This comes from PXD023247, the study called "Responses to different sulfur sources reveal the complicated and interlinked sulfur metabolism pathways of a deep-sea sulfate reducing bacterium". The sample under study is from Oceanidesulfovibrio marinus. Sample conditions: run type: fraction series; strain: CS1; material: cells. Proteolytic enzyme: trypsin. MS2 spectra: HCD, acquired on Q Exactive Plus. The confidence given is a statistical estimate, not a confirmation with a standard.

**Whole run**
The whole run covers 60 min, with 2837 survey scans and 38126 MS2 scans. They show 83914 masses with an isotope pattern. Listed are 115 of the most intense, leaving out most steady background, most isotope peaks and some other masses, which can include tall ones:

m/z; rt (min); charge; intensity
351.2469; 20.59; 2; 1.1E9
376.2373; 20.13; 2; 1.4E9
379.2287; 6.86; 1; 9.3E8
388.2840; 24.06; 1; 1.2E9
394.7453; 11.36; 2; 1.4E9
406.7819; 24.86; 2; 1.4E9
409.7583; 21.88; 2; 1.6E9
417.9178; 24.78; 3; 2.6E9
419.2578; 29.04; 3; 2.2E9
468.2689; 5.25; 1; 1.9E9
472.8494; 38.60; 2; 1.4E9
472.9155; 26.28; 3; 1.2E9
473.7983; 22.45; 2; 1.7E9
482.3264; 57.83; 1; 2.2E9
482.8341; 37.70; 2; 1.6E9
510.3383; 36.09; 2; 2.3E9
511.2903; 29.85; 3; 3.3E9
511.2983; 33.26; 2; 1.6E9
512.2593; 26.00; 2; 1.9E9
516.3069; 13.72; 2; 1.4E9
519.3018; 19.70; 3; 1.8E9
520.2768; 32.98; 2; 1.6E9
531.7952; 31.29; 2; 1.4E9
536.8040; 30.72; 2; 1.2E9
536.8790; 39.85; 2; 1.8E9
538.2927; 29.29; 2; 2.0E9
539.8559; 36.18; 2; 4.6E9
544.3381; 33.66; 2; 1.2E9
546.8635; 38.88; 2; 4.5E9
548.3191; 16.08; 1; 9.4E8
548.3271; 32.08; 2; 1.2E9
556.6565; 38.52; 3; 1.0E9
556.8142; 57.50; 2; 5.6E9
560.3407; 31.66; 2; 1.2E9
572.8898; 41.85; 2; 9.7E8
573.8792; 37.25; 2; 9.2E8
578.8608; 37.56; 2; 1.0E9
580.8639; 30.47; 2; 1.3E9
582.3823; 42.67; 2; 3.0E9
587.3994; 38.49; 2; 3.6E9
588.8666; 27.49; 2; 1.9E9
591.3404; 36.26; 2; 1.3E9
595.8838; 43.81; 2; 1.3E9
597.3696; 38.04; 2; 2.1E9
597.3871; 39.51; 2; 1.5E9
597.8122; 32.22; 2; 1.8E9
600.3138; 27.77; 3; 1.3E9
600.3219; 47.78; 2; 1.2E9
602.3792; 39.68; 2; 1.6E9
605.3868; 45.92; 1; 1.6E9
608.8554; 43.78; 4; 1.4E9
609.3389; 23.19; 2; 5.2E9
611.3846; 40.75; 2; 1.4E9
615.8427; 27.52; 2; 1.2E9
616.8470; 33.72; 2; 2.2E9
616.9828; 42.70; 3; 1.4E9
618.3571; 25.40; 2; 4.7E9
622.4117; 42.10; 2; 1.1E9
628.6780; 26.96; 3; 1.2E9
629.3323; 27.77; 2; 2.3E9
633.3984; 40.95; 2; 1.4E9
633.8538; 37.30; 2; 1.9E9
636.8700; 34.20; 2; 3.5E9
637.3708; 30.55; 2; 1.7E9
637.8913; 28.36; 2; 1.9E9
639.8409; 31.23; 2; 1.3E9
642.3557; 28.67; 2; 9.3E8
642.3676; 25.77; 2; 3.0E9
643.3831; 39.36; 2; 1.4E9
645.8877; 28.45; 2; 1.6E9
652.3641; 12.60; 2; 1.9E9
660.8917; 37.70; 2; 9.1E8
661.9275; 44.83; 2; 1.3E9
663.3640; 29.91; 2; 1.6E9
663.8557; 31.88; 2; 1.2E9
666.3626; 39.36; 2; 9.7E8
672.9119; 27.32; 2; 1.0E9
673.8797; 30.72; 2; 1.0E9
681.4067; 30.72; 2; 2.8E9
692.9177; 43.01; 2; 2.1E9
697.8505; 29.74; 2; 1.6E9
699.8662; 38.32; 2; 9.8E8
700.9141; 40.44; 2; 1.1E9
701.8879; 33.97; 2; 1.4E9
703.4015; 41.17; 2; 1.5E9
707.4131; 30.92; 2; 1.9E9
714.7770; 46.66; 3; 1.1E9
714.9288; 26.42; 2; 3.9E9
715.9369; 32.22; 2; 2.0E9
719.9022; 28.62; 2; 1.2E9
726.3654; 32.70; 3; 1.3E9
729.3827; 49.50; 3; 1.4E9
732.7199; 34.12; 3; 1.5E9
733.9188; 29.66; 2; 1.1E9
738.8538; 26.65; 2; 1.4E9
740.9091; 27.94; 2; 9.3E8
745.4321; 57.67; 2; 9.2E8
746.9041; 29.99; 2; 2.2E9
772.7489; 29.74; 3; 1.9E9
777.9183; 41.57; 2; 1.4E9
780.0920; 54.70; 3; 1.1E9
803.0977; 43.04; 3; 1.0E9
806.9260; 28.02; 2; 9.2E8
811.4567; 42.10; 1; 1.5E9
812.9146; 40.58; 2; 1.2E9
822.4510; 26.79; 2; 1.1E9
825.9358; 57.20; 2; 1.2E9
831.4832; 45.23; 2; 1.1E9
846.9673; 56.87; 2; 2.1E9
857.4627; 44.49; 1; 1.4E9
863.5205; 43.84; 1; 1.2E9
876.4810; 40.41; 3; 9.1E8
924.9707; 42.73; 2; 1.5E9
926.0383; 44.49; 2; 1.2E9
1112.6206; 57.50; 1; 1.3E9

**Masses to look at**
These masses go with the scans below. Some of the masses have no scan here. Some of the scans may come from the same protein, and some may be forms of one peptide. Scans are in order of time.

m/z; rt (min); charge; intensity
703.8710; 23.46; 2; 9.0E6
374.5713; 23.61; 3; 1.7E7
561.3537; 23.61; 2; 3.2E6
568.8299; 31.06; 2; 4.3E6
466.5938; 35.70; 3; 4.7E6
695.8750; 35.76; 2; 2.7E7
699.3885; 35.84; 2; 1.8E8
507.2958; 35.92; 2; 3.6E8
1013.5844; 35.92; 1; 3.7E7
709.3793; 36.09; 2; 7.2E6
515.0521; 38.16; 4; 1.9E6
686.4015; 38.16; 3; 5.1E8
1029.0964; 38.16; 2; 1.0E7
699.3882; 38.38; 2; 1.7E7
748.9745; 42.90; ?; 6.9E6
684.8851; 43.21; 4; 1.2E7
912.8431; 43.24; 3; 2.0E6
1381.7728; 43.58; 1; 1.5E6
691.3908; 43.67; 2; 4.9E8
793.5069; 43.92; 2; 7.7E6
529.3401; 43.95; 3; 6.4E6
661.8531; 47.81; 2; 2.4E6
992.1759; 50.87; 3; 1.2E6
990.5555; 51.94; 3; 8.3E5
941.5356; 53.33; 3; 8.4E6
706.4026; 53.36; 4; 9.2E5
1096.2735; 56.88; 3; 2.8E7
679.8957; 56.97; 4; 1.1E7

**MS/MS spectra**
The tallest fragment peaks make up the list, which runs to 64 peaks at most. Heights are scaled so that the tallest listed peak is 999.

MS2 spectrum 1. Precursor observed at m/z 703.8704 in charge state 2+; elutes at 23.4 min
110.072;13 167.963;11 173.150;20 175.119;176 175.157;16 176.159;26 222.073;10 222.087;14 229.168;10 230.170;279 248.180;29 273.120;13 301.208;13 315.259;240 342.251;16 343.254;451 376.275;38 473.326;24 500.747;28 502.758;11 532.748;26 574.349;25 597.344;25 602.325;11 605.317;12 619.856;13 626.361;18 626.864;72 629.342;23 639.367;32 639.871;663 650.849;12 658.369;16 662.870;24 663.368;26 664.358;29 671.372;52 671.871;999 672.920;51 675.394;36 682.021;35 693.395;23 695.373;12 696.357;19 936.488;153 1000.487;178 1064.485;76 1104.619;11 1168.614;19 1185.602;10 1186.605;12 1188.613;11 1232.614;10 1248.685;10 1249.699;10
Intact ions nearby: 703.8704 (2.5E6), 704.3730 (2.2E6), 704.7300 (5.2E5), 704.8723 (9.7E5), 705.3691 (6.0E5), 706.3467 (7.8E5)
Top candidate: [TMT6plex]-IPAM[Oxidation]M[Oxidation]QALDR 90%
From: FAD-binding protein (DQK91_10490, A0A6P1ZFW2)
Marked peaks: 175.119 (y1); 230.170 (cleaved tag); 273.120 (y2-NH3); 315.259 (a1); 343.254 (b1); 500.747 (y9-CH4SO^2); 532.748 (y9^2); 602.325 (y5); 671.871 (p-CH4SO^2); 1000.487 (y9-CH4SO); 1064.485 (y9); 1168.614 (b9-CH4SO); 1232.614 (b9)

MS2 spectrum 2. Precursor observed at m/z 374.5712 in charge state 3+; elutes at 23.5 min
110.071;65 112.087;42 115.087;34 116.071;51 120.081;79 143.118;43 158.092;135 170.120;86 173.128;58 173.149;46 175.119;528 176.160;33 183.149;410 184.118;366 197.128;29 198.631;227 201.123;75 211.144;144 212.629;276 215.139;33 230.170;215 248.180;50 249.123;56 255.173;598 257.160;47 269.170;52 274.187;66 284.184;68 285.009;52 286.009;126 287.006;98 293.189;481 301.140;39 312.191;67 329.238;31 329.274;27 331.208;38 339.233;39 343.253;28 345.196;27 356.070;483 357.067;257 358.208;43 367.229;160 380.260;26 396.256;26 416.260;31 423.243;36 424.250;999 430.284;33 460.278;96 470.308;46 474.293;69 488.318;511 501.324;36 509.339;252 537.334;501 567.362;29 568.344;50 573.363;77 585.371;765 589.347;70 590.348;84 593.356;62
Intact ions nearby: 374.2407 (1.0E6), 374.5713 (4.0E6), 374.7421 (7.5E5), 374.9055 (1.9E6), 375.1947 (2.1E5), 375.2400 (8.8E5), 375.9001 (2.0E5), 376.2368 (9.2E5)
Top candidate: [TMT6plex]-HGLPLTVR 99%
From: FAD-binding protein (DQK91_10490, A0A6P1ZFW2)
Marked peaks: 110.071 (immonium H); 112.087 (immonium R-NH3); 158.092 (y1-NH3); 173.128 (int(TV-CO)); 175.119 (y1); 183.149 (int(LP-CO)); 184.118 (b1^2); 197.128 (int(LT-H2O)); 201.123 (int(TV)); 211.144 (int(LP)); 212.629 (b2^2); 215.139 (int(LT)); 230.170 (cleaved tag); 257.160 (y2-NH3); 269.170 (b3^2); 274.187 (y2); 284.184 (y5-H2O^2); 293.189 (y5^2); 312.191 (int(PLT)); 339.233 (a1); 358.208 (y3-NH3); 367.229 (b1); 396.256 (a2); 424.250 (b2); 470.308 (y4-H2O); 474.293 (b7^2); 488.318 (y4); 509.339 (a3); 537.334 (b3); 567.362 (y5-H2O); 568.344 (y5-NH3); 585.371 (y5)

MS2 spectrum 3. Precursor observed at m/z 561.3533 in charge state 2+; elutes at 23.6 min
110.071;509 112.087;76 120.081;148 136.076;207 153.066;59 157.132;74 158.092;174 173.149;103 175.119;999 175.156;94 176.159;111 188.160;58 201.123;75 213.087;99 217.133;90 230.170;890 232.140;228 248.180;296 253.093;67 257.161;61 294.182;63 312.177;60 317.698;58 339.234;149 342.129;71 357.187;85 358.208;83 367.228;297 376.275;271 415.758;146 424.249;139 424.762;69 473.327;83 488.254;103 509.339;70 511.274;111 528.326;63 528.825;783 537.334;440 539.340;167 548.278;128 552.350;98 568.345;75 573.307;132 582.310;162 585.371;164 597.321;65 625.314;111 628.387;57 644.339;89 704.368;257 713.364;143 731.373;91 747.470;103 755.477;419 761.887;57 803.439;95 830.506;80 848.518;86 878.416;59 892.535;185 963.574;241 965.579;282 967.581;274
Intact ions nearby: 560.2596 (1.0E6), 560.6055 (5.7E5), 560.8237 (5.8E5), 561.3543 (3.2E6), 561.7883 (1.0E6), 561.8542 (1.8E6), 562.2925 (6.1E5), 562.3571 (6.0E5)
Same neutral mass as scan 2, in a different charge state and at about the same time. Recurring here: scan 2's b1, b2, b3, y1 and y5.
Top candidate: [TMT6plex]-HGLPLTVR 99%
From: FAD-binding protein (DQK91_10490, A0A6P1ZFW2)
Marked peaks: 110.071 (immonium H); 112.087 (immonium R-NH3); 158.092 (y1-NH3); 175.119 (y1); 230.170 (cleaved tag); 257.161 (y2-NH3); 317.698 (b4^2); 339.234 (a1); 358.208 (y3-NH3); 367.228 (b1); 415.758 (b6-H2O^2); 424.249 (b2); 424.762 (b6^2); 509.339 (a3); 537.334 (b3); 552.350 (p-H2O^2); 568.345 (y5-NH3); 585.371 (y5); 747.470 (b5); 755.477 (y7); 830.506 (b6-H2O); 848.518 (b6)

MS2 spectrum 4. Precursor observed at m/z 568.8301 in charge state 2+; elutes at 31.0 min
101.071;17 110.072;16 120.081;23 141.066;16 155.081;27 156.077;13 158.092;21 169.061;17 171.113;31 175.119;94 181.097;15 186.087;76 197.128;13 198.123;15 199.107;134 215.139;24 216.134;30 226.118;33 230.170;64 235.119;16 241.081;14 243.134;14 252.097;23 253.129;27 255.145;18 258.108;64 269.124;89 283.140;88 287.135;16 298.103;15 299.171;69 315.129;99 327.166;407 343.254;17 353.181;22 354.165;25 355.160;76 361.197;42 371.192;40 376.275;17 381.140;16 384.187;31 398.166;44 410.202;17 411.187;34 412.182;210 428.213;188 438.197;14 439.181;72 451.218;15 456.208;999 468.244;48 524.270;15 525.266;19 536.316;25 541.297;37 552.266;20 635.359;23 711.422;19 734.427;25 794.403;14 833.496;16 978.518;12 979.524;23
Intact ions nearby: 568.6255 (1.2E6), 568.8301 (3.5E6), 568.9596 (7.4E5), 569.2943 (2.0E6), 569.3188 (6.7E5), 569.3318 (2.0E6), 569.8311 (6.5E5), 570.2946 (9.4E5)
Top candidate: [TMT6plex]-LYEVVER 90%
From: DUF2764 family protein (DQK91_13515, A0A6P1ZGP5)
Marked peaks: 158.092 (y1-NH3); 175.119 (y1); 230.170 (cleaved tag); 287.135 (y2-NH3); 343.254 (b1); 635.359 (b3); 734.427 (b4); 794.403 (y6); 833.496 (b5)

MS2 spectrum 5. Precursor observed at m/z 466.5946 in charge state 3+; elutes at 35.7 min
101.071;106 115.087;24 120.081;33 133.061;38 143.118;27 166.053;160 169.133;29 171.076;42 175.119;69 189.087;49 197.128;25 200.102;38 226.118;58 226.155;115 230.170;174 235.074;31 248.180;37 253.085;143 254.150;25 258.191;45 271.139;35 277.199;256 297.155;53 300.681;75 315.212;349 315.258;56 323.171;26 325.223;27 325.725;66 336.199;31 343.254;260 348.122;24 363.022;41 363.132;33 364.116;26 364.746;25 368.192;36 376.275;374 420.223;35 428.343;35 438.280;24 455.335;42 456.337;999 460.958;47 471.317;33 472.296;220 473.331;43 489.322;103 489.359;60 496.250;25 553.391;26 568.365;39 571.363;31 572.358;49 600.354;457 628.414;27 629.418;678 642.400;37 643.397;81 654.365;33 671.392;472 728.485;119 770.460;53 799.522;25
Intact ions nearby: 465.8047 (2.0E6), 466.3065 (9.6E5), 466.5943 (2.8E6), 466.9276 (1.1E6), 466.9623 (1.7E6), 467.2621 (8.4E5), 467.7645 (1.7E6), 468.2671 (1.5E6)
Top candidate: [TMT6plex]-LIPPPQAAQSM[Oxidation] 99%
From: FAD-binding protein (DQK91_10490, A0A6P1ZFW2)
Marked peaks: 101.071 (immonium Q); 166.053 (y1); 189.087 (y2-CH4SO); 230.170 (cleaved tag); 235.074 (y2-H2O); 253.085 (y2); 271.139 (int(QAA)); 297.155 (int(PQA)); 315.258 (a1); 323.171 (int(PPQ)); 343.254 (b1); 363.132 (y3-H2O); 364.116 (y3-NH3); 368.192 (int(PQAA)); 420.223 (int(PPPQ)); 428.343 (a2); 456.337 (b2); 496.250 (int(PQAAQ)); 553.391 (b3)

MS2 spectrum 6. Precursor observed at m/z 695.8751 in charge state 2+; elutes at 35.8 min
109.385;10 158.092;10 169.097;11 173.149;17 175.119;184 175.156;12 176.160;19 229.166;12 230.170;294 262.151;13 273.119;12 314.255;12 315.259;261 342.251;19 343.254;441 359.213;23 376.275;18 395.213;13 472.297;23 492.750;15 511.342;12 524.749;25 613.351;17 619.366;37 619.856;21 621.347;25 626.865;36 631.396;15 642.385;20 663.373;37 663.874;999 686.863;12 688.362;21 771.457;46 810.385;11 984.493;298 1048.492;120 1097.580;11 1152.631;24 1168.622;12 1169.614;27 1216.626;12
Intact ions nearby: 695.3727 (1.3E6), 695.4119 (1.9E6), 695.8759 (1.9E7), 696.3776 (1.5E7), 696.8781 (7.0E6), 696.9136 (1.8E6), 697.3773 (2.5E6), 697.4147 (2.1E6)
Relative to scan 1, the neutral mass is about 15.99 Da lighter. Recurring here: that scan's b1 and y1. Moved by the same mass, divided by the ion's charge: scan 1's b9 to 1216.626, y9 to 1048.492, y9^2 to 524.749.
Top candidate: [TMT6plex]-IPAMM[Oxidation]QALDR 85%
From: FAD-binding protein (DQK91_10490, A0A6P1ZFW2)
Marked peaks: 158.092 (y1-NH3); 175.119 (y1); 230.170 (cleaved tag); 273.119 (y2-NH3); 315.259 (a1); 343.254 (b1); 492.750 (y9-CH4SO^2); 511.342 (b3); 524.749 (y9^2); 642.385 (b4); 663.874 (p-CH4SO^2); 686.863 (p-H2O^2); 984.493 (y9-CH4SO); 1048.492 (y9); 1152.631 (b9-CH4SO); 1216.626 (b9)

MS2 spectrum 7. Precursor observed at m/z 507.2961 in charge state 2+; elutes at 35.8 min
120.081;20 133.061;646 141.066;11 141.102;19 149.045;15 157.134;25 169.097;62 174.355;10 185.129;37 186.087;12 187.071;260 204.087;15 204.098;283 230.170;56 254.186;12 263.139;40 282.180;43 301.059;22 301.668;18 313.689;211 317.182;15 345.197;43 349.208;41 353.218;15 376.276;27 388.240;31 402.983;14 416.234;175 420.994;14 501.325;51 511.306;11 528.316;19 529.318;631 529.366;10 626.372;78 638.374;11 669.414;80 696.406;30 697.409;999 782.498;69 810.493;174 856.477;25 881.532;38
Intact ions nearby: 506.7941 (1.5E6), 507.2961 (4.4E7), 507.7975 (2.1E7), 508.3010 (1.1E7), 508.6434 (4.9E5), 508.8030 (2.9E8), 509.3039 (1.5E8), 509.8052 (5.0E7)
Top candidate: [TMT6plex]-DALPALAN 99%
From: FAD-binding protein (DQK91_10490, A0A6P1ZFW2)
Marked peaks: 133.061 (y1); 141.102 (int(PA-CO)); 157.134 (int(AL-CO)); 169.097 (int(PA)); 185.129 (int(AL)); 186.087 (y2-H2O); 187.071 (y2-NH3); 204.098 (y2); 230.170 (cleaved tag); 282.180 (int(ALP)); 317.182 (y3); 345.197 (b1); 353.218 (int(ALPA)); 388.240 (a2); 416.234 (b2); 501.325 (a3); 511.306 (b3-H2O); 529.318 (b3); 626.372 (b4); 669.414 (a5); 697.409 (b5); 782.498 (a6); 810.493 (b6); 881.532 (b7)

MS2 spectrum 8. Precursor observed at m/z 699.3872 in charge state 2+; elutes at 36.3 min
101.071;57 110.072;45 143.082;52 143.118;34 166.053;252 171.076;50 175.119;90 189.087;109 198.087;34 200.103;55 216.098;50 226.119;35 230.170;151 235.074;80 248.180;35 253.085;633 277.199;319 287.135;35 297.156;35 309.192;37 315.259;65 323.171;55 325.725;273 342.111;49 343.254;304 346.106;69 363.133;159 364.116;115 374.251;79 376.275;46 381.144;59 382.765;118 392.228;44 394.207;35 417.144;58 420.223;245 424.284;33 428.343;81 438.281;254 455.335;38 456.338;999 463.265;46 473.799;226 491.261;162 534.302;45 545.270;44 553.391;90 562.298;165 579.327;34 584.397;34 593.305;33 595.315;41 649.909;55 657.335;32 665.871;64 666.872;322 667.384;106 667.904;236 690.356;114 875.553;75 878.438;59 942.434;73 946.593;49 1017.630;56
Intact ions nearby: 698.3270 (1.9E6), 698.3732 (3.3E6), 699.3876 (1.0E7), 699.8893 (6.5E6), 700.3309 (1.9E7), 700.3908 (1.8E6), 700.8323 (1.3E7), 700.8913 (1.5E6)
Same neutral mass as scan 5, at another charge. The peaks in common include scan 5's b1, b2, b3, y1 and y2.
Top candidate: [TMT6plex]-LIPPPQAAQSM[Oxidation] 99%
From: FAD-binding protein (DQK91_10490, A0A6P1ZFW2)
Marked peaks: 101.071 (immonium Q); 143.082 (int(AA)); 166.053 (y1); 189.087 (y2-CH4SO); 198.087 (int(QS-H2O)); 200.103 (int(QA)); 216.098 (int(QS)); 226.119 (int(PQ)); 230.170 (cleaved tag); 235.074 (y2-H2O); 253.085 (y2); 287.135 (int(AQS)); 297.156 (int(PQA)); 315.259 (a1); 323.171 (int(PPQ)); 343.254 (b1); 363.133 (y3-H2O); 364.116 (y3-NH3); 381.144 (y3); 394.207 (int(PPQA)); 420.223 (int(PPPQ)); 428.343 (a2); 456.338 (b2); 491.261 (int(PPPQA)); 553.391 (b3); 562.298 (int(PPPQAA)); 593.305 (int(PPQAAQ)); 667.384 (p-CH4SO^2); 875.553 (b6); 878.438 (y9-CH4SO); 942.434 (y9); 946.593 (b7); 1017.630 (b8)

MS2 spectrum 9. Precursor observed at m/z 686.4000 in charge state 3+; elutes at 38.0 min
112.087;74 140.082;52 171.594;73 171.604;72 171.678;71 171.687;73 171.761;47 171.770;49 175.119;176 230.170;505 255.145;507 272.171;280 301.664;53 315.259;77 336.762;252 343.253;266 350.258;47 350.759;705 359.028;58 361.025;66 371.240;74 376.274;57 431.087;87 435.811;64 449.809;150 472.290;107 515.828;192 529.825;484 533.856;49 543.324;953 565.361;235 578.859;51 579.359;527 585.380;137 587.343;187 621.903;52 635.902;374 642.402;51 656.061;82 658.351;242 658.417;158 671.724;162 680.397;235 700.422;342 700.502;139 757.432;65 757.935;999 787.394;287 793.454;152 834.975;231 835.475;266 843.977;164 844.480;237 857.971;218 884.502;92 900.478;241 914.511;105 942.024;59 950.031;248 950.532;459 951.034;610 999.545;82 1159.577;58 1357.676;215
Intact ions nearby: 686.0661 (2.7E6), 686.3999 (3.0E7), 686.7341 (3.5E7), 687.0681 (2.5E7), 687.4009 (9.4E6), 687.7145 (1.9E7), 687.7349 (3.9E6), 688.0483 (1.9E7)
Top candidate: [TMT6plex]-LK[TMT6plex]PTC[Carbamidomethyl]VLEDATVPR 99%
From: FAD-binding protein (DQK91_10490, A0A6P1ZFW2)
Marked peaks: 112.087 (immonium R-NH3); 175.119 (y1); 230.170 (cleaved tag); 255.145 (y2-NH3); 272.171 (y2); 315.259 (a1); 343.253 (b1); 350.759 (b2^2); 371.240 (y3); 449.809 (b4^2); 472.290 (y4); 529.825 (b5^2); 543.324 (y5); 579.359 (b6^2); 635.902 (b7^2); 658.351 (y6); 680.397 (p-H2O^3); 700.422 (b8^2); 757.935 (b9^2); 787.394 (y7); 793.454 (b10^2); 834.975 (b11-H2O^2); 835.475 (b11-H2O^2 13C); 843.977 (b11^2); 844.480 (b11^2 13C); 857.971 (y13^2); 884.502 (b12-H2O^2); 900.478 (y8); 999.545 (y9); 1159.577 (y10); 1357.676 (y12)

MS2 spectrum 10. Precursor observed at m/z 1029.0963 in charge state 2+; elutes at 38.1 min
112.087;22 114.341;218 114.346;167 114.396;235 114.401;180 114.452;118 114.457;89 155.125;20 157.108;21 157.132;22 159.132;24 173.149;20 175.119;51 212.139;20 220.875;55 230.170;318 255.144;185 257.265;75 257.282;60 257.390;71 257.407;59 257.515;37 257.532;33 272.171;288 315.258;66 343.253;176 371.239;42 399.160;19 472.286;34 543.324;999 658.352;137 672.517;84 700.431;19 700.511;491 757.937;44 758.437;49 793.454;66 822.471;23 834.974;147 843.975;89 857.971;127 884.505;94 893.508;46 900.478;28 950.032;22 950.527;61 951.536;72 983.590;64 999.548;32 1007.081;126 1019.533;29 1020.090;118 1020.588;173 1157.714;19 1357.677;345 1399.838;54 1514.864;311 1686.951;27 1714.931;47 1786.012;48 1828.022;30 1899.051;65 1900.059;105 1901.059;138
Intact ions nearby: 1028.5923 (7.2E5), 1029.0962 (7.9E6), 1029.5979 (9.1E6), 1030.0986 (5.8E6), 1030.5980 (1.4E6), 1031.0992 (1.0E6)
The same neutral mass as scan 9, in a different charge state and at about the same time. The peaks in common include that scan's y3, y4, y5, y6, y8, y9, y12 and y13^2.
Top candidate: [TMT6plex]-LK[TMT6plex]PTC[Carbamidomethyl]VLEDATVPR 99%
From: FAD-binding protein (DQK91_10490, A0A6P1ZFW2)
Marked peaks: 112.087 (immonium R-NH3); 157.108 (y1-H2O); 175.119 (y1); 230.170 (cleaved tag); 255.144 (y2-NH3); 272.171 (y2); 315.258 (a1); 343.253 (b1); 371.239 (y3); 472.286 (y4); 543.324 (y5); 658.352 (y6); 672.517 (a2); 700.511 (b2); 757.937 (b9^2); 758.437 (b9^2 13C); 793.454 (b10^2); 834.974 (b11-H2O^2); 843.975 (b11^2); 857.971 (y13^2); 884.505 (b12-H2O^2); 893.508 (b12^2); 900.478 (y8); 999.548 (y9); 1020.090 (p-H2O^2); 1020.588 (p-NH3^2); 1157.714 (b6); 1357.677 (y12); 1399.838 (b8); 1514.864 (b9); 1686.951 (b11); 1714.931 (y13); 1786.012 (b12)

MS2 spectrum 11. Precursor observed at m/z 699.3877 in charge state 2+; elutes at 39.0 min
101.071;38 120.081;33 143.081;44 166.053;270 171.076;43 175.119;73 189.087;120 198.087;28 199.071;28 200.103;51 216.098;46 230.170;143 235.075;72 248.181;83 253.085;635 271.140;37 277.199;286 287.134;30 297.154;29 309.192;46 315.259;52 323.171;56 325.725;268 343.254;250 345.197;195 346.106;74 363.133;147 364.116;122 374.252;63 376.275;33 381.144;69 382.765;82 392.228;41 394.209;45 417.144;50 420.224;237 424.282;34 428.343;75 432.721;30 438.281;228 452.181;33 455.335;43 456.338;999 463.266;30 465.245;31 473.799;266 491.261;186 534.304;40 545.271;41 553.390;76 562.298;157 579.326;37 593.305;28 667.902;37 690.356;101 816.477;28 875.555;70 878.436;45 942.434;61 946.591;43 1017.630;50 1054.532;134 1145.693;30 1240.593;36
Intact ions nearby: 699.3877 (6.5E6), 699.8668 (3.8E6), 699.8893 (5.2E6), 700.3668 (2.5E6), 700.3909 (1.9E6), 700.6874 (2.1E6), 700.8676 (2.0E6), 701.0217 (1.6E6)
The same precursor as scan 8, but 3 min later. The peaks in common include that scan's b3, b6, b7, b8, y1, y2, y3 and y9.
Top candidate: [TMT6plex]-LIPPPQAAQSM[Oxidation] 99%
From: FAD-binding protein (DQK91_10490, A0A6P1ZFW2)
Marked peaks: 101.071 (immonium Q); 143.081 (int(AA)); 166.053 (y1); 189.087 (y2-CH4SO); 198.087 (int(QS-H2O)); 200.103 (int(QA)); 216.098 (int(QS)); 230.170 (cleaved tag); 235.075 (y2-H2O); 253.085 (y2); 271.140 (int(QAA)); 287.134 (int(AQS)); 297.154 (int(PQA)); 315.259 (a1); 323.171 (int(PPQ)); 343.254 (b1); 363.133 (y3-H2O); 364.116 (y3-NH3); 381.144 (y3); 394.209 (int(PPQA)); 420.224 (int(PPPQ)); 428.343 (a2); 452.181 (y4); 456.338 (b2); 465.245 (int(PPQAA)); 491.261 (int(PPPQA)); 553.390 (b3); 562.298 (int(PPPQAA)); 593.305 (int(PPQAAQ)); 875.555 (b6); 878.436 (y9-CH4SO); 942.434 (y9); 946.591 (b7); 1017.630 (b8); 1145.693 (b9)

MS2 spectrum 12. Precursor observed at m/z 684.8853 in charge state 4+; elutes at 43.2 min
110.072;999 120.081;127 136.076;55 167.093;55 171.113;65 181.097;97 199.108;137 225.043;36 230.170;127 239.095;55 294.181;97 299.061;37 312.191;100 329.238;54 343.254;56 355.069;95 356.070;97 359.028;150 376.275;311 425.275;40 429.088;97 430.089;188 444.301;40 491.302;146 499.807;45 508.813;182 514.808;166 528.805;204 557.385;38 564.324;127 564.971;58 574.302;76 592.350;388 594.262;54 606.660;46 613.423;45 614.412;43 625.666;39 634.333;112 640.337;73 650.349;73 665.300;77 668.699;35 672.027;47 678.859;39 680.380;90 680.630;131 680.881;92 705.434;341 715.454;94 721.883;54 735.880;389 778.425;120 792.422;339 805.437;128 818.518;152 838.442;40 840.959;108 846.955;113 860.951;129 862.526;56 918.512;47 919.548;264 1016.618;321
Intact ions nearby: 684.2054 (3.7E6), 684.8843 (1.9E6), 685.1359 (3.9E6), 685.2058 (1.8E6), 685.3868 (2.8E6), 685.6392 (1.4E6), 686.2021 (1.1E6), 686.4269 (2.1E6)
Top candidate: [TMT6plex]-LTIGTFGHAGDGNLHPTILTDK[TMT6plex] 99%
From: FAD-binding protein (DQK91_10490, A0A6P1ZFW2)
Marked peaks: 110.072 (immonium H); 120.081 (immonium F); 171.113 (int(IG)); 181.097 (int(PT-H2O)); 199.108 (int(PT)); 230.170 (cleaved tag); 294.181 (int(PTI-H2O)); 312.191 (int(PTI)); 343.254 (b1); 376.275 (y1); 425.275 (int(PTIL)); 444.301 (b2); 491.302 (y2); 499.807 (y7-H2O^2); 508.813 (y7^2); 528.805 (b8^2); 557.385 (b3); 564.324 (b9^2); 574.302 (b15^3); 592.350 (y3); 606.660 (b16^3); 614.412 (b4); 625.666 (y16^3); 640.337 (b17^3); 650.349 (b11^2); 678.859 (b12^2); 680.380 (p-H2O^4); 680.630 (p-NH3^4); 680.881 (p-NH3^4 13C); 705.434 (y4); 715.454 (b5); 735.880 (b13^2); 792.422 (b14^2); 805.437 (y13^2); 818.518 (y5); 840.959 (y14^2); 860.951 (b15^2); 862.526 (b6); 919.548 (b7); 1016.618 (y7)

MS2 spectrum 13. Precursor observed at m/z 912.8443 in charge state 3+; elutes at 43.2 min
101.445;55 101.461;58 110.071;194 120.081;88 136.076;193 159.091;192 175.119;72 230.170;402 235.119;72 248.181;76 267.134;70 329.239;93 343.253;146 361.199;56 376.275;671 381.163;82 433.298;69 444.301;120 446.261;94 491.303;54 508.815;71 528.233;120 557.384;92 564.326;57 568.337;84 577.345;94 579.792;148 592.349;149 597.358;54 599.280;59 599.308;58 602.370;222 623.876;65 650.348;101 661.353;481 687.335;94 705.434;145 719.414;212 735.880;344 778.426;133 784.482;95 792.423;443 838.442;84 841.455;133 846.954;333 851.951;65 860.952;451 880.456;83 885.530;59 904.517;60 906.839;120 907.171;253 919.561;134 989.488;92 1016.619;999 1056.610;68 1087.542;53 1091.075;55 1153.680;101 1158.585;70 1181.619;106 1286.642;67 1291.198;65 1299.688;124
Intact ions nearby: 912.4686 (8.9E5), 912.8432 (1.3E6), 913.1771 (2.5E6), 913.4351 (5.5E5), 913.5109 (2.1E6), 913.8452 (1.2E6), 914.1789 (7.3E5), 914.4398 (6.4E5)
Same neutral mass as scan 12, in a different charge state and at about the same time. The peaks in common include that scan's b14^2, b15^2, y1, y2, y3, y4, y7 and y7^2.
Top candidate: [TMT6plex]-LTIGTFGHAGDGNLHPTILTDK[TMT6plex] 99%
From: FAD-binding protein (DQK91_10490, A0A6P1ZFW2)
Marked peaks: 110.071 (immonium H); 120.081 (immonium F); 230.170 (cleaved tag); 235.119 (int(HP)); 343.253 (b1); 376.275 (y1); 444.301 (b2); 491.303 (y2); 508.815 (y7^2); 557.384 (b3); 564.326 (b9^2); 568.337 (y8-H2O^2); 577.345 (y8^2); 592.349 (y3); 650.348 (b11^2); 705.434 (y4); 719.414 (y11^2); 735.880 (b13^2); 792.423 (b14^2); 851.951 (b15-H2O^2); 860.952 (b15^2); 906.839 (p-H2O^3); 907.171 (p-NH3^3); 1016.619 (y7); 1056.610 (b8); 1153.680 (y8); 1299.688 (b11)

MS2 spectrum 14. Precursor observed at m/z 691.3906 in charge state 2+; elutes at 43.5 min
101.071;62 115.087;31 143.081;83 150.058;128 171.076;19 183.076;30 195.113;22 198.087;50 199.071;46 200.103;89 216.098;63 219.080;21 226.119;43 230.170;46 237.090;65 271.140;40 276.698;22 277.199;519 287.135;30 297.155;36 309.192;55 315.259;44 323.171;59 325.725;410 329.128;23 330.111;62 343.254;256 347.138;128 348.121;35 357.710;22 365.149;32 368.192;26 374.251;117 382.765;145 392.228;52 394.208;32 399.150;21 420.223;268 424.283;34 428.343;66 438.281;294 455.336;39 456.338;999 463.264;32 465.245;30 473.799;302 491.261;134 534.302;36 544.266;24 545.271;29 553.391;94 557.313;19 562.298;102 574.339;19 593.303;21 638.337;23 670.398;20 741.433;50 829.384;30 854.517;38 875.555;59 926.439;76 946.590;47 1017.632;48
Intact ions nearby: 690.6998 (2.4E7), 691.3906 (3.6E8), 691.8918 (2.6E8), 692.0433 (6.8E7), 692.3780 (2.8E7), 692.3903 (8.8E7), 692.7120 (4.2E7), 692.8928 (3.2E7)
Relative to scan 8, the neutral mass is about 15.99 Da lighter. The peaks in common include scan 8's b1, b2, b3, b6, b7 and b8. Shifted by that mass: scan 8's y1 to 150.058, y2 to 237.090, y3 to 365.149, y9 to 926.439.
Top candidate: [TMT6plex]-LIPPPQAAQSM 99%
From: FAD-binding protein (DQK91_10490, A0A6P1ZFW2)
Marked peaks: 101.071 (immonium Q); 150.058 (y1); 219.080 (y2-H2O); 230.170 (cleaved tag); 237.090 (y2); 271.140 (int(QAA)); 287.135 (int(AQS)); 297.155 (int(PQA)); 315.259 (a1); 323.171 (int(PPQ)); 343.254 (b1); 347.138 (y3-H2O); 348.121 (y3-NH3); 365.149 (y3); 368.192 (int(PQAA)); 394.208 (int(PPQA)); 420.223 (int(PPPQ)); 428.343 (a2); 456.338 (b2); 465.245 (int(PPQAA)); 491.261 (int(PPPQA)); 553.391 (b3); 562.298 (int(PPPQAA)); 593.303 (int(PPQAAQ)); 829.384 (y8); 875.555 (b6); 926.439 (y9); 946.590 (b7); 1017.632 (b8)

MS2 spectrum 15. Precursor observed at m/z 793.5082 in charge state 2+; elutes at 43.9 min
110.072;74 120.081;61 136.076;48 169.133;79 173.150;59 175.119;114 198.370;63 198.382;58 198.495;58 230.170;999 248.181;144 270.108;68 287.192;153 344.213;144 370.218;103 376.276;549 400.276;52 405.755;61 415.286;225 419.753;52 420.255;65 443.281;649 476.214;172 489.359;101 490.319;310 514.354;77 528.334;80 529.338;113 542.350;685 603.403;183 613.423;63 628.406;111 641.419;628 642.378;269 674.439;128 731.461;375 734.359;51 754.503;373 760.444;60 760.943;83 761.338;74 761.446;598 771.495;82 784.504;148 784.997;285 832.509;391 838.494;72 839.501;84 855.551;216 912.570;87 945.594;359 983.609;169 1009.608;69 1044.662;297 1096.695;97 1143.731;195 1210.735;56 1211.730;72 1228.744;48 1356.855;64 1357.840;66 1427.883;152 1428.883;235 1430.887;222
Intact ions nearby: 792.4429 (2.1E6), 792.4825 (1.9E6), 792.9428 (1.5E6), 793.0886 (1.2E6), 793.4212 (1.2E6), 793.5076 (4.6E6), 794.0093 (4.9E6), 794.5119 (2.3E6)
Top candidate: [TMT6plex]-GGVVVLTGALNK[TMT6plex] 99%
From: FAD-binding protein (DQK91_10490, A0A6P1ZFW2)
Marked peaks: 230.170 (cleaved tag); 287.192 (b1); 344.213 (b2); 376.276 (y1); 415.286 (a3); 443.281 (b3); 490.319 (y2); 514.354 (a4); 542.350 (b4); 603.403 (y3); 613.423 (a5); 641.419 (b5); 674.439 (y4); 731.461 (y5); 754.503 (b6); 784.504 (p-H2O^2); 784.997 (p-NH3^2); 832.509 (y6); 855.551 (b7); 912.570 (b8); 945.594 (y7); 983.609 (b9); 1044.662 (y8); 1096.695 (b10); 1143.731 (y9); 1210.735 (b11); 1211.730 (b11 13C)

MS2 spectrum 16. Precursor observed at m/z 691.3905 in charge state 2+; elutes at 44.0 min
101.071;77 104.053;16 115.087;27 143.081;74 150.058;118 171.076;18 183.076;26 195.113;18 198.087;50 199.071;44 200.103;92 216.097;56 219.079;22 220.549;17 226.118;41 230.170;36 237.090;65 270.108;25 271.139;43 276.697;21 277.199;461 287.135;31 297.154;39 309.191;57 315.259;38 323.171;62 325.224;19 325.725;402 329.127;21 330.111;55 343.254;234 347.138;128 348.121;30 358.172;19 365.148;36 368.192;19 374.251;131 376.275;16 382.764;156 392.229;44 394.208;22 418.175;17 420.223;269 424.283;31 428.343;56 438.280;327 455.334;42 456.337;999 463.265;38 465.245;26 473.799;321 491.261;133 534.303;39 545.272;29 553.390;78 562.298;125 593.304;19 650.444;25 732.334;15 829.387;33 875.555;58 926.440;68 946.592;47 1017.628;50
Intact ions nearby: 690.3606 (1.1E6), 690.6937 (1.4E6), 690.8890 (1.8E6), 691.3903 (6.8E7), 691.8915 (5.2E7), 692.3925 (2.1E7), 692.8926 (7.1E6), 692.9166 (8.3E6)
The same precursor as scan 14. Recurring here: that scan's b6, b7, b8, y1, y2, y3, y8 and y9.
Top candidate: [TMT6plex]-LIPPPQAAQSM 99%
From: FAD-binding protein (DQK91_10490, A0A6P1ZFW2)
Marked peaks: 101.071 (immonium Q); 104.053 (immonium M); 150.058 (y1); 219.079 (y2-H2O); 230.170 (cleaved tag); 237.090 (y2); 271.139 (int(QAA)); 287.135 (int(AQS)); 297.154 (int(PQA)); 315.259 (a1); 323.171 (int(PPQ)); 343.254 (b1); 347.138 (y3-H2O); 348.121 (y3-NH3); 358.172 (int(AAQS)); 365.148 (y3); 368.192 (int(PQAA)); 394.208 (int(PPQA)); 418.175 (y4-H2O); 420.223 (int(PPPQ)); 428.343 (a2); 456.337 (b2); 465.245 (int(PPQAA)); 491.261 (int(PPPQA)); 553.390 (b3); 562.298 (int(PPPQAA)); 593.304 (int(PPQAAQ)); 650.444 (b4); 732.334 (y7); 829.387 (y8); 875.555 (b6); 926.440 (y9); 946.592 (b7); 1017.628 (b8)

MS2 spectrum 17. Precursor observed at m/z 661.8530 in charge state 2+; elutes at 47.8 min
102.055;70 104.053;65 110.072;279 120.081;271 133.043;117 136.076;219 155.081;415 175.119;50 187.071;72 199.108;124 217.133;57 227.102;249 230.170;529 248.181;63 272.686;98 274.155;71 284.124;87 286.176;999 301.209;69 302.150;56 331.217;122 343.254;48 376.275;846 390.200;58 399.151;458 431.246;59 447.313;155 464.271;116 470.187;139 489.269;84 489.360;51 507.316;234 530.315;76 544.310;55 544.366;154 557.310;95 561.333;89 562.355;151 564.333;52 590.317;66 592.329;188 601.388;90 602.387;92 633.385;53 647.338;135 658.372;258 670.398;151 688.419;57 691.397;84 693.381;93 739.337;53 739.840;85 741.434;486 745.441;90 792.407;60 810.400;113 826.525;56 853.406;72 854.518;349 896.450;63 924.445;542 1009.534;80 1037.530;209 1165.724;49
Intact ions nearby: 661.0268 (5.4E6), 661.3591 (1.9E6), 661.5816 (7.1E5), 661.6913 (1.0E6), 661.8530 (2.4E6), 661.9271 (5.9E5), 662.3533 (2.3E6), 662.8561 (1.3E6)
Top candidate: [TMT6plex]-C[Carbamidomethyl]VTGYNLPGL 99%
From: FAD-binding protein (DQK91_10490, A0A6P1ZFW2)
Marked peaks: 133.043 (immonium C(cam)); 136.076 (immonium Y); 230.170 (cleaved tag); 286.176 (y3); 390.200 (b1); 489.269 (b2); 590.317 (b3); 647.338 (b4); 810.400 (b5); 896.450 (a6); 924.445 (b6); 1009.534 (a7); 1037.530 (b7)

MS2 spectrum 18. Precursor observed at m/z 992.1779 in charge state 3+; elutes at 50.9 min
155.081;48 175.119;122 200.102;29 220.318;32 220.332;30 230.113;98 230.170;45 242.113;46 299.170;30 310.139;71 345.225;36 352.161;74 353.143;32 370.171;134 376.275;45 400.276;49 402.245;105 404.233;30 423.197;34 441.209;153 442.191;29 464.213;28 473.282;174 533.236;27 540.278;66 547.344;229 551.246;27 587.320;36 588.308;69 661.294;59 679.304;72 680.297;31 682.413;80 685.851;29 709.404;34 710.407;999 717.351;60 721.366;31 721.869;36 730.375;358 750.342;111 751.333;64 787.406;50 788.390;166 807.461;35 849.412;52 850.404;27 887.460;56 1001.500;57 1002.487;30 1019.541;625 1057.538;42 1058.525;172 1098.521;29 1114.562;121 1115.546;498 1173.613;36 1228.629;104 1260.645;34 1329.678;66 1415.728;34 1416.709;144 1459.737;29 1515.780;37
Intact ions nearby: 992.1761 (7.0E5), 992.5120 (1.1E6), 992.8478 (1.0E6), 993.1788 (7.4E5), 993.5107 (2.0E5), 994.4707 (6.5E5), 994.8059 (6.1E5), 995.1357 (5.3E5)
Top candidate: [TMT6plex]-GLFYPPDPGSQAVSTLGGNVAEN[Deamidated]AGGLR 99%
From: FAD-binding protein (DQK91_10490, A0A6P1ZFW2)
Marked peaks: 155.081 (int(PG)); 175.119 (y1); 200.102 (int(QA)); 230.170 (cleaved tag); 242.113 (int(PGS)); 299.170 (int(QAV)); 310.139 (int(PPD)); 345.225 (y3); 370.171 (int(PGSQ)); 400.276 (b2); 402.245 (y4); 441.209 (int(PGSQA)); 464.213 (int(PPDPG)); 473.282 (y5); 540.278 (int(PGSQAV)); 547.344 (b3); 551.246 (int(PPDPGS)); 588.308 (y6); 682.413 (a4); 710.407 (b4); 717.351 (y7); 788.390 (y8); 807.461 (b5); 887.460 (y9); 1001.500 (y10); 1019.541 (b7); 1058.525 (y11); 1098.521 (y12-NH3); 1115.546 (y12); 1173.613 (b9); 1228.629 (y13); 1260.645 (b10); 1329.678 (y14); 1416.709 (y15); 1459.737 (b12); 1515.780 (y16)

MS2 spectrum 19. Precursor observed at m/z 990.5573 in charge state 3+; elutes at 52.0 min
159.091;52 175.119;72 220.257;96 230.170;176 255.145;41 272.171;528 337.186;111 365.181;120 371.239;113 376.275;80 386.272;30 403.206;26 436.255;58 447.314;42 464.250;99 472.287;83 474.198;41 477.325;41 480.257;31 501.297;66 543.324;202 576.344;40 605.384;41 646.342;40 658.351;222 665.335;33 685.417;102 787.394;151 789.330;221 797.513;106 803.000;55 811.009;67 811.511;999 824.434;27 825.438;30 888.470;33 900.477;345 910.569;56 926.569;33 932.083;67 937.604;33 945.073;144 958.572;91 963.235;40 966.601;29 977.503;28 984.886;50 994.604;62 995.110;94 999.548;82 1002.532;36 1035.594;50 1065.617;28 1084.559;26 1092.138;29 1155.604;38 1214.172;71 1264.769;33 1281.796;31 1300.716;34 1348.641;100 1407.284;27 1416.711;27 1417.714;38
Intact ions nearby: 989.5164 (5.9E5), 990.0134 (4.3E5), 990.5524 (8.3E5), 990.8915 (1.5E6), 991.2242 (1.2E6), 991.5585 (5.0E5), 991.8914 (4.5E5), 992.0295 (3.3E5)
Relative to scan 9, the neutral mass is about 912.47 Da heavier. Recurring here: that scan's y2, y3, y4, y5, y6, y7, y8 and y9. Shifted by that mass, divided by the ion's charge: scan 9's b6^2 to 1035.594 (b15^2 here), b7^2 to 1092.138 (b16^2 here), b9^2 to 1214.172 (b18^2 here).
Top candidate: [TMT6plex]-RDALPALANLK[TMT6plex]PTC[Trioxidation]VLEDATVPR 90%
From: FAD-binding protein (DQK91_10490, A0A6P1ZFW2)
Marked peaks: 175.119 (y1); 230.170 (cleaved tag); 255.145 (y2-NH3); 272.171 (y2); 371.239 (y3); 386.272 (b1); 472.287 (y4); 501.297 (b2); 543.324 (y5); 576.344 (b9^2); 658.351 (y6); 685.417 (b4); 787.394 (y7); 803.000 (b11-NH3^2); 811.511 (b11^2); 900.477 (y8); 910.569 (b13^2); 966.601 (b7); 984.886 (p-NH3^3); 999.548 (y9); 1002.532 (y16^2); 1035.594 (b15^2); 1092.138 (b16^2); 1214.172 (b18^2); 1264.769 (b10); 1348.641 (y12)

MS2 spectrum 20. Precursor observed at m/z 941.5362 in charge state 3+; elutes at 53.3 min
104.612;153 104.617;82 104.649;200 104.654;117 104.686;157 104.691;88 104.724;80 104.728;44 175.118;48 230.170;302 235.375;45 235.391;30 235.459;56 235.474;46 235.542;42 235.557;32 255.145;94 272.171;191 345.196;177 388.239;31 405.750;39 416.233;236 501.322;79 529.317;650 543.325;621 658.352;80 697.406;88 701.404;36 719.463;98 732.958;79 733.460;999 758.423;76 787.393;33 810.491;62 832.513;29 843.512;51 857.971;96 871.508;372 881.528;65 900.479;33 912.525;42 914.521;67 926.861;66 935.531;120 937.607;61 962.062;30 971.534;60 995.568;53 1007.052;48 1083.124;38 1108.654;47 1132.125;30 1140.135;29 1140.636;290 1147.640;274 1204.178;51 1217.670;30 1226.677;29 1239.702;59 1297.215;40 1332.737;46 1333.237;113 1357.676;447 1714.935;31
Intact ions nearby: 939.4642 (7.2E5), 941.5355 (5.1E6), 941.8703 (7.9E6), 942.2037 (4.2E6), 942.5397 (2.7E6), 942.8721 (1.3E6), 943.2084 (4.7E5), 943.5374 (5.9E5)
Compared with scan 9, this peptide measures about 765.41 Da heavier. Recurring here: that scan's y1, y2, y5, y6, y7, y8, y12 and y13^2. Shifted by that mass, divided by the ion's charge: that scan's b1 to 1108.654 (b9 here), b2^2 to 733.460 (b10^2 here), b4^2 to 832.513 (b12^2 here), b5^2 to 912.525 (b13^2 here), b6^2 to 962.062 (b14^2 here).
Top candidate: [TMT6plex]-DALPALANLK[TMT6plex]PTC[Carbamidomethyl]VLEDATVPR 99%
From: FAD-binding protein (DQK91_10490, A0A6P1ZFW2)
Marked peaks: 175.118 (y1); 230.170 (cleaved tag); 255.145 (y2-NH3); 272.171 (y2); 345.196 (b1); 388.239 (a2); 416.233 (b2); 501.322 (a3); 529.317 (b3); 543.325 (y5); 658.352 (y6); 697.406 (b5); 733.460 (b10^2); 787.393 (y7); 810.491 (b6); 832.513 (b12^2); 857.971 (y13^2); 881.528 (b7); 900.479 (y8); 912.525 (b13^2); 935.531 (p-H2O^3); 962.062 (b14^2); 971.534 (y15^2); 995.568 (b8); 1007.052 (y16^2); 1083.124 (b16^2); 1108.654 (b9); 1132.125 (b17-NH3^2); 1140.636 (b17^2); 1147.640 (y19^2); 1204.178 (y20^2); 1217.670 (b19-H2O^2); 1226.677 (b19^2); 1239.702 (y21^2); 1357.676 (y12); 1714.935 (y13)

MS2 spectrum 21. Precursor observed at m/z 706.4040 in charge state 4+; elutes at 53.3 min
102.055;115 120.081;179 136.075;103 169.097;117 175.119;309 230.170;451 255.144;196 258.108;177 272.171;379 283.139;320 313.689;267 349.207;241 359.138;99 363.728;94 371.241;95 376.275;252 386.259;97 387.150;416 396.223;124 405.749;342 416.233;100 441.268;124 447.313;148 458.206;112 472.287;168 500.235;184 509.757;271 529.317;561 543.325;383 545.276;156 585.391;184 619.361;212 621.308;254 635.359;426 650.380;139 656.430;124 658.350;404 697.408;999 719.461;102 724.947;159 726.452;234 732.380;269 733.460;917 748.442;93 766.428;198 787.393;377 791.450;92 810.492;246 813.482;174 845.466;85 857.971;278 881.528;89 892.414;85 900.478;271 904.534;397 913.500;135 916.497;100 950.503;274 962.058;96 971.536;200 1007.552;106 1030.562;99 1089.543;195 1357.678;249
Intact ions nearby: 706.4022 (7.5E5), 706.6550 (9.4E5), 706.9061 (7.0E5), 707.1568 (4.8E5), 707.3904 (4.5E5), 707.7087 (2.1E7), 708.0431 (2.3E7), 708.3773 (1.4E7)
Same neutral mass as scan 20, at another charge and at about the same time. Recurring here: that scan's y2, y5, y6, y7, y8, y12, y13^2 and y15^2.
Top candidate: [TMT6plex]-DALPALANLK[TMT6plex]PTC[Carbamidomethyl]VLEDATVPR 99%
From: FAD-binding protein (DQK91_10490, A0A6P1ZFW2)
Marked peaks: 102.055 (immonium E); 169.097 (int(PA)); 175.119 (y1); 230.170 (cleaved tag); 255.144 (y2-NH3); 272.171 (y2); 359.138 (int(PTC[Carbamidomethyl])); 371.241 (y3); 416.233 (b2); 458.206 (int(PTC[Carbamidomethyl]V)); 472.287 (y4); 529.317 (b3); 543.325 (y5); 585.391 (int(NLK[TMT6plex])); 656.430 (int(ANLK[TMT6plex])); 658.350 (y6); 697.408 (b5); 724.947 (b10-NH3^2); 733.460 (b10^2); 787.393 (y7); 810.492 (b6); 857.971 (y13^2); 881.528 (b7); 900.478 (y8); 962.058 (b14^2); 971.536 (y15^2); 1357.678 (y12)
Likely interfering peptide: [TMT6plex]-YLELSDLNESPELLVR (3+, m/z 707.06): 635.359 (b3); 726.452 (y6); 748.442 (b4); 813.482 (y7); 950.503 (b6)

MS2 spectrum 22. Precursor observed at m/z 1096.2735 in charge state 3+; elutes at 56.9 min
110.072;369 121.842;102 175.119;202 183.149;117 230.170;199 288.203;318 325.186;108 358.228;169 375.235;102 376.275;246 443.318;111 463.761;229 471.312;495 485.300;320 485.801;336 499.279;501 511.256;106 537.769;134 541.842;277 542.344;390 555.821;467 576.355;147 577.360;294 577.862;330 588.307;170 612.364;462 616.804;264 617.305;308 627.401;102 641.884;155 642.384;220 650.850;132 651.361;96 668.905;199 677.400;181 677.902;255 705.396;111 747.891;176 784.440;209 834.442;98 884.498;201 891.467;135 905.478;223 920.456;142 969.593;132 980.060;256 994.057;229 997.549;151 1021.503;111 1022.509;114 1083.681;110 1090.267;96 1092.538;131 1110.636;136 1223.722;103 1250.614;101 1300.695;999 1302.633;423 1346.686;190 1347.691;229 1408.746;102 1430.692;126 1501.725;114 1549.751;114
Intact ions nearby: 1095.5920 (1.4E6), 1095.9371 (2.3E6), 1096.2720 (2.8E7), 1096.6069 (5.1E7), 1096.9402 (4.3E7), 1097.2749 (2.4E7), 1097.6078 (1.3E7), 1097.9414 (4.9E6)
Top candidate: [TMT6plex]-AGLPTDAAALLLIEVDGHPAQVAEEAEK[TMT6plex] 90%
From: FAD-binding protein (DQK91_10490, A0A6P1ZFW2)
Marked peaks: 110.072 (immonium H); 230.170 (cleaved tag); 358.228 (b2); 376.275 (y1); 443.318 (a3); 471.312 (b3); 576.355 (y3); 650.850 (y10^2); 705.396 (y4); 747.891 (y12^2); 784.440 (b6); 834.442 (y5); 905.478 (y6); 994.057 (b18^2); 997.549 (b9); 1090.267 (p-H2O^3); 1110.636 (b10); 1223.722 (b11); 1300.695 (y10); 1408.746 (y25^2)

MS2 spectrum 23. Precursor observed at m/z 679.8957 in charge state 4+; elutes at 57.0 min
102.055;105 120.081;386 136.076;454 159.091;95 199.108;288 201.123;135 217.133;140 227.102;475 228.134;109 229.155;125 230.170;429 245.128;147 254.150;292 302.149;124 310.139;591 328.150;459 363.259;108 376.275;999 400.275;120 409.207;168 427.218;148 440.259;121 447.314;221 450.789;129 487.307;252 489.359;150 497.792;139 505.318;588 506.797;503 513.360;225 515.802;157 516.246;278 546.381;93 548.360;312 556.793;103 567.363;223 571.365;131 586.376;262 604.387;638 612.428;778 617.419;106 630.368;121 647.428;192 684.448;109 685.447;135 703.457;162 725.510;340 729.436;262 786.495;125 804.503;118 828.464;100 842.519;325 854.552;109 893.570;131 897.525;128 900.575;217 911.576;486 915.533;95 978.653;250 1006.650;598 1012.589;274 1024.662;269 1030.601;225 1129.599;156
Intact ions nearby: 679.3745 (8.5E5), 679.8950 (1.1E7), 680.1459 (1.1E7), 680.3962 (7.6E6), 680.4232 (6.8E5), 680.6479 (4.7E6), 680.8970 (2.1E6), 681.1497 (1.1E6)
Top candidate: [TMT6plex]-VIELNTDDLYAIVQPGVVTAK[TMT6plex] 90%
From: FAD-binding protein (DQK91_10490, A0A6P1ZFW2)
Marked peaks: 102.055 (immonium E); 136.076 (immonium Y); 230.170 (cleaved tag); 254.150 (int(PGV)); 376.275 (y1); 447.314 (y2); 450.789 (y7^2); 548.360 (y3); 571.365 (b3); 647.428 (y4); 684.448 (b4); 729.436 (y12-NH3^2); 786.495 (y6-NH3); 900.575 (y7); 1129.599 (b8)

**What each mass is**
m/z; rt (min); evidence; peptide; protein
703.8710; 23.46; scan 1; [TMT6plex]-IPAM[Oxidation]M[Oxidation]QALDR; FAD-binding protein (A0A6P1ZFW2)
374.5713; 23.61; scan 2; [TMT6plex]-HGLPLTVR; FAD-binding protein (A0A6P1ZFW2)
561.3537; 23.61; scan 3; [TMT6plex]-HGLPLTVR; FAD-binding protein (A0A6P1ZFW2)
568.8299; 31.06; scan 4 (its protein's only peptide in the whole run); [TMT6plex]-LYEVVER; DUF2764 family protein (A0A6P1ZGP5) (rests on one peptide)
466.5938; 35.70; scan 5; [TMT6plex]-LIPPPQAAQSM[Oxidation]; FAD-binding protein (A0A6P1ZFW2)
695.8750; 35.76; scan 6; [TMT6plex]-IPAMM[Oxidation]QALDR; FAD-binding protein (A0A6P1ZFW2)
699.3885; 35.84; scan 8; [TMT6plex]-LIPPPQAAQSM[Oxidation]; FAD-binding protein (A0A6P1ZFW2)
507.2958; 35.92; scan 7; [TMT6plex]-DALPALAN; FAD-binding protein (A0A6P1ZFW2)
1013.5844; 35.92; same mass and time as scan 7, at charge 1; [TMT6plex]-DALPALAN; FAD-binding protein (A0A6P1ZFW2)
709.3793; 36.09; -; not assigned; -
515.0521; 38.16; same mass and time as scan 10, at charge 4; [TMT6plex]-LK[TMT6plex]PTC[Carbamidomethyl]VLEDATVPR; FAD-binding protein (A0A6P1ZFW2)
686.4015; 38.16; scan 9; [TMT6plex]-LK[TMT6plex]PTC[Carbamidomethyl]VLEDATVPR; FAD-binding protein (A0A6P1ZFW2)
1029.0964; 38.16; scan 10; [TMT6plex]-LK[TMT6plex]PTC[Carbamidomethyl]VLEDATVPR; FAD-binding protein (A0A6P1ZFW2)
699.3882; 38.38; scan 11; [TMT6plex]-LIPPPQAAQSM[Oxidation]; FAD-binding protein (A0A6P1ZFW2)
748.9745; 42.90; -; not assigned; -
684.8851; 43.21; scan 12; [TMT6plex]-LTIGTFGHAGDGNLHPTILTDK[TMT6plex]; FAD-binding protein (A0A6P1ZFW2)
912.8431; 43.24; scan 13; [TMT6plex]-LTIGTFGHAGDGNLHPTILTDK[TMT6plex]; FAD-binding protein (A0A6P1ZFW2)
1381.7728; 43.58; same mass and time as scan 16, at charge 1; [TMT6plex]-LIPPPQAAQSM; FAD-binding protein (A0A6P1ZFW2)
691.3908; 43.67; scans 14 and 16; [TMT6plex]-LIPPPQAAQSM; FAD-binding protein (A0A6P1ZFW2)
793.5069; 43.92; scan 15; [TMT6plex]-GGVVVLTGALNK[TMT6plex]; FAD-binding protein (A0A6P1ZFW2)
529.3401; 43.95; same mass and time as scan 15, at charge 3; [TMT6plex]-GGVVVLTGALNK[TMT6plex]; FAD-binding protein (A0A6P1ZFW2)
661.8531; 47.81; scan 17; [TMT6plex]-C[Carbamidomethyl]VTGYNLPGL; FAD-binding protein (A0A6P1ZFW2)
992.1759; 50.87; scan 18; [TMT6plex]-GLFYPPDPGSQAVSTLGGNVAEN[Deamidated]AGGLR; FAD-binding protein (A0A6P1ZFW2)
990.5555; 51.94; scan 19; [TMT6plex]-RDALPALANLK[TMT6plex]PTC[Trioxidation]VLEDATVPR; FAD-binding protein (A0A6P1ZFW2)
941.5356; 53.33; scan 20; [TMT6plex]-DALPALANLK[TMT6plex]PTC[Carbamidomethyl]VLEDATVPR; FAD-binding protein (A0A6P1ZFW2)
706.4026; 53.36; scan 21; [TMT6plex]-DALPALANLK[TMT6plex]PTC[Carbamidomethyl]VLEDATVPR; FAD-binding protein (A0A6P1ZFW2)
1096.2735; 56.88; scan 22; [TMT6plex]-AGLPTDAAALLLIEVDGHPAQVAEEAEK[TMT6plex]; FAD-binding protein (A0A6P1ZFW2)
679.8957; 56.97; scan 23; [TMT6plex]-VIELNTDDLYAIVQPGVVTAK[TMT6plex]; FAD-binding protein (A0A6P1ZFW2)

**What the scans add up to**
- Scans 1, 2, 3, 5, 6, 7, 8, 9, 10, 11, 12, 13, 14, 15, 16, 17, 18, 19, 20, 21, 22 and 23: 13 peptides of FAD-binding protein (DQK91_10490, A0A6P1ZFW2). These scans cover residues 63-70, 85-117, 126-153, 186-195, 213-223, 267-294, 324-346, 349-358 and 365-386 of its 463 residues.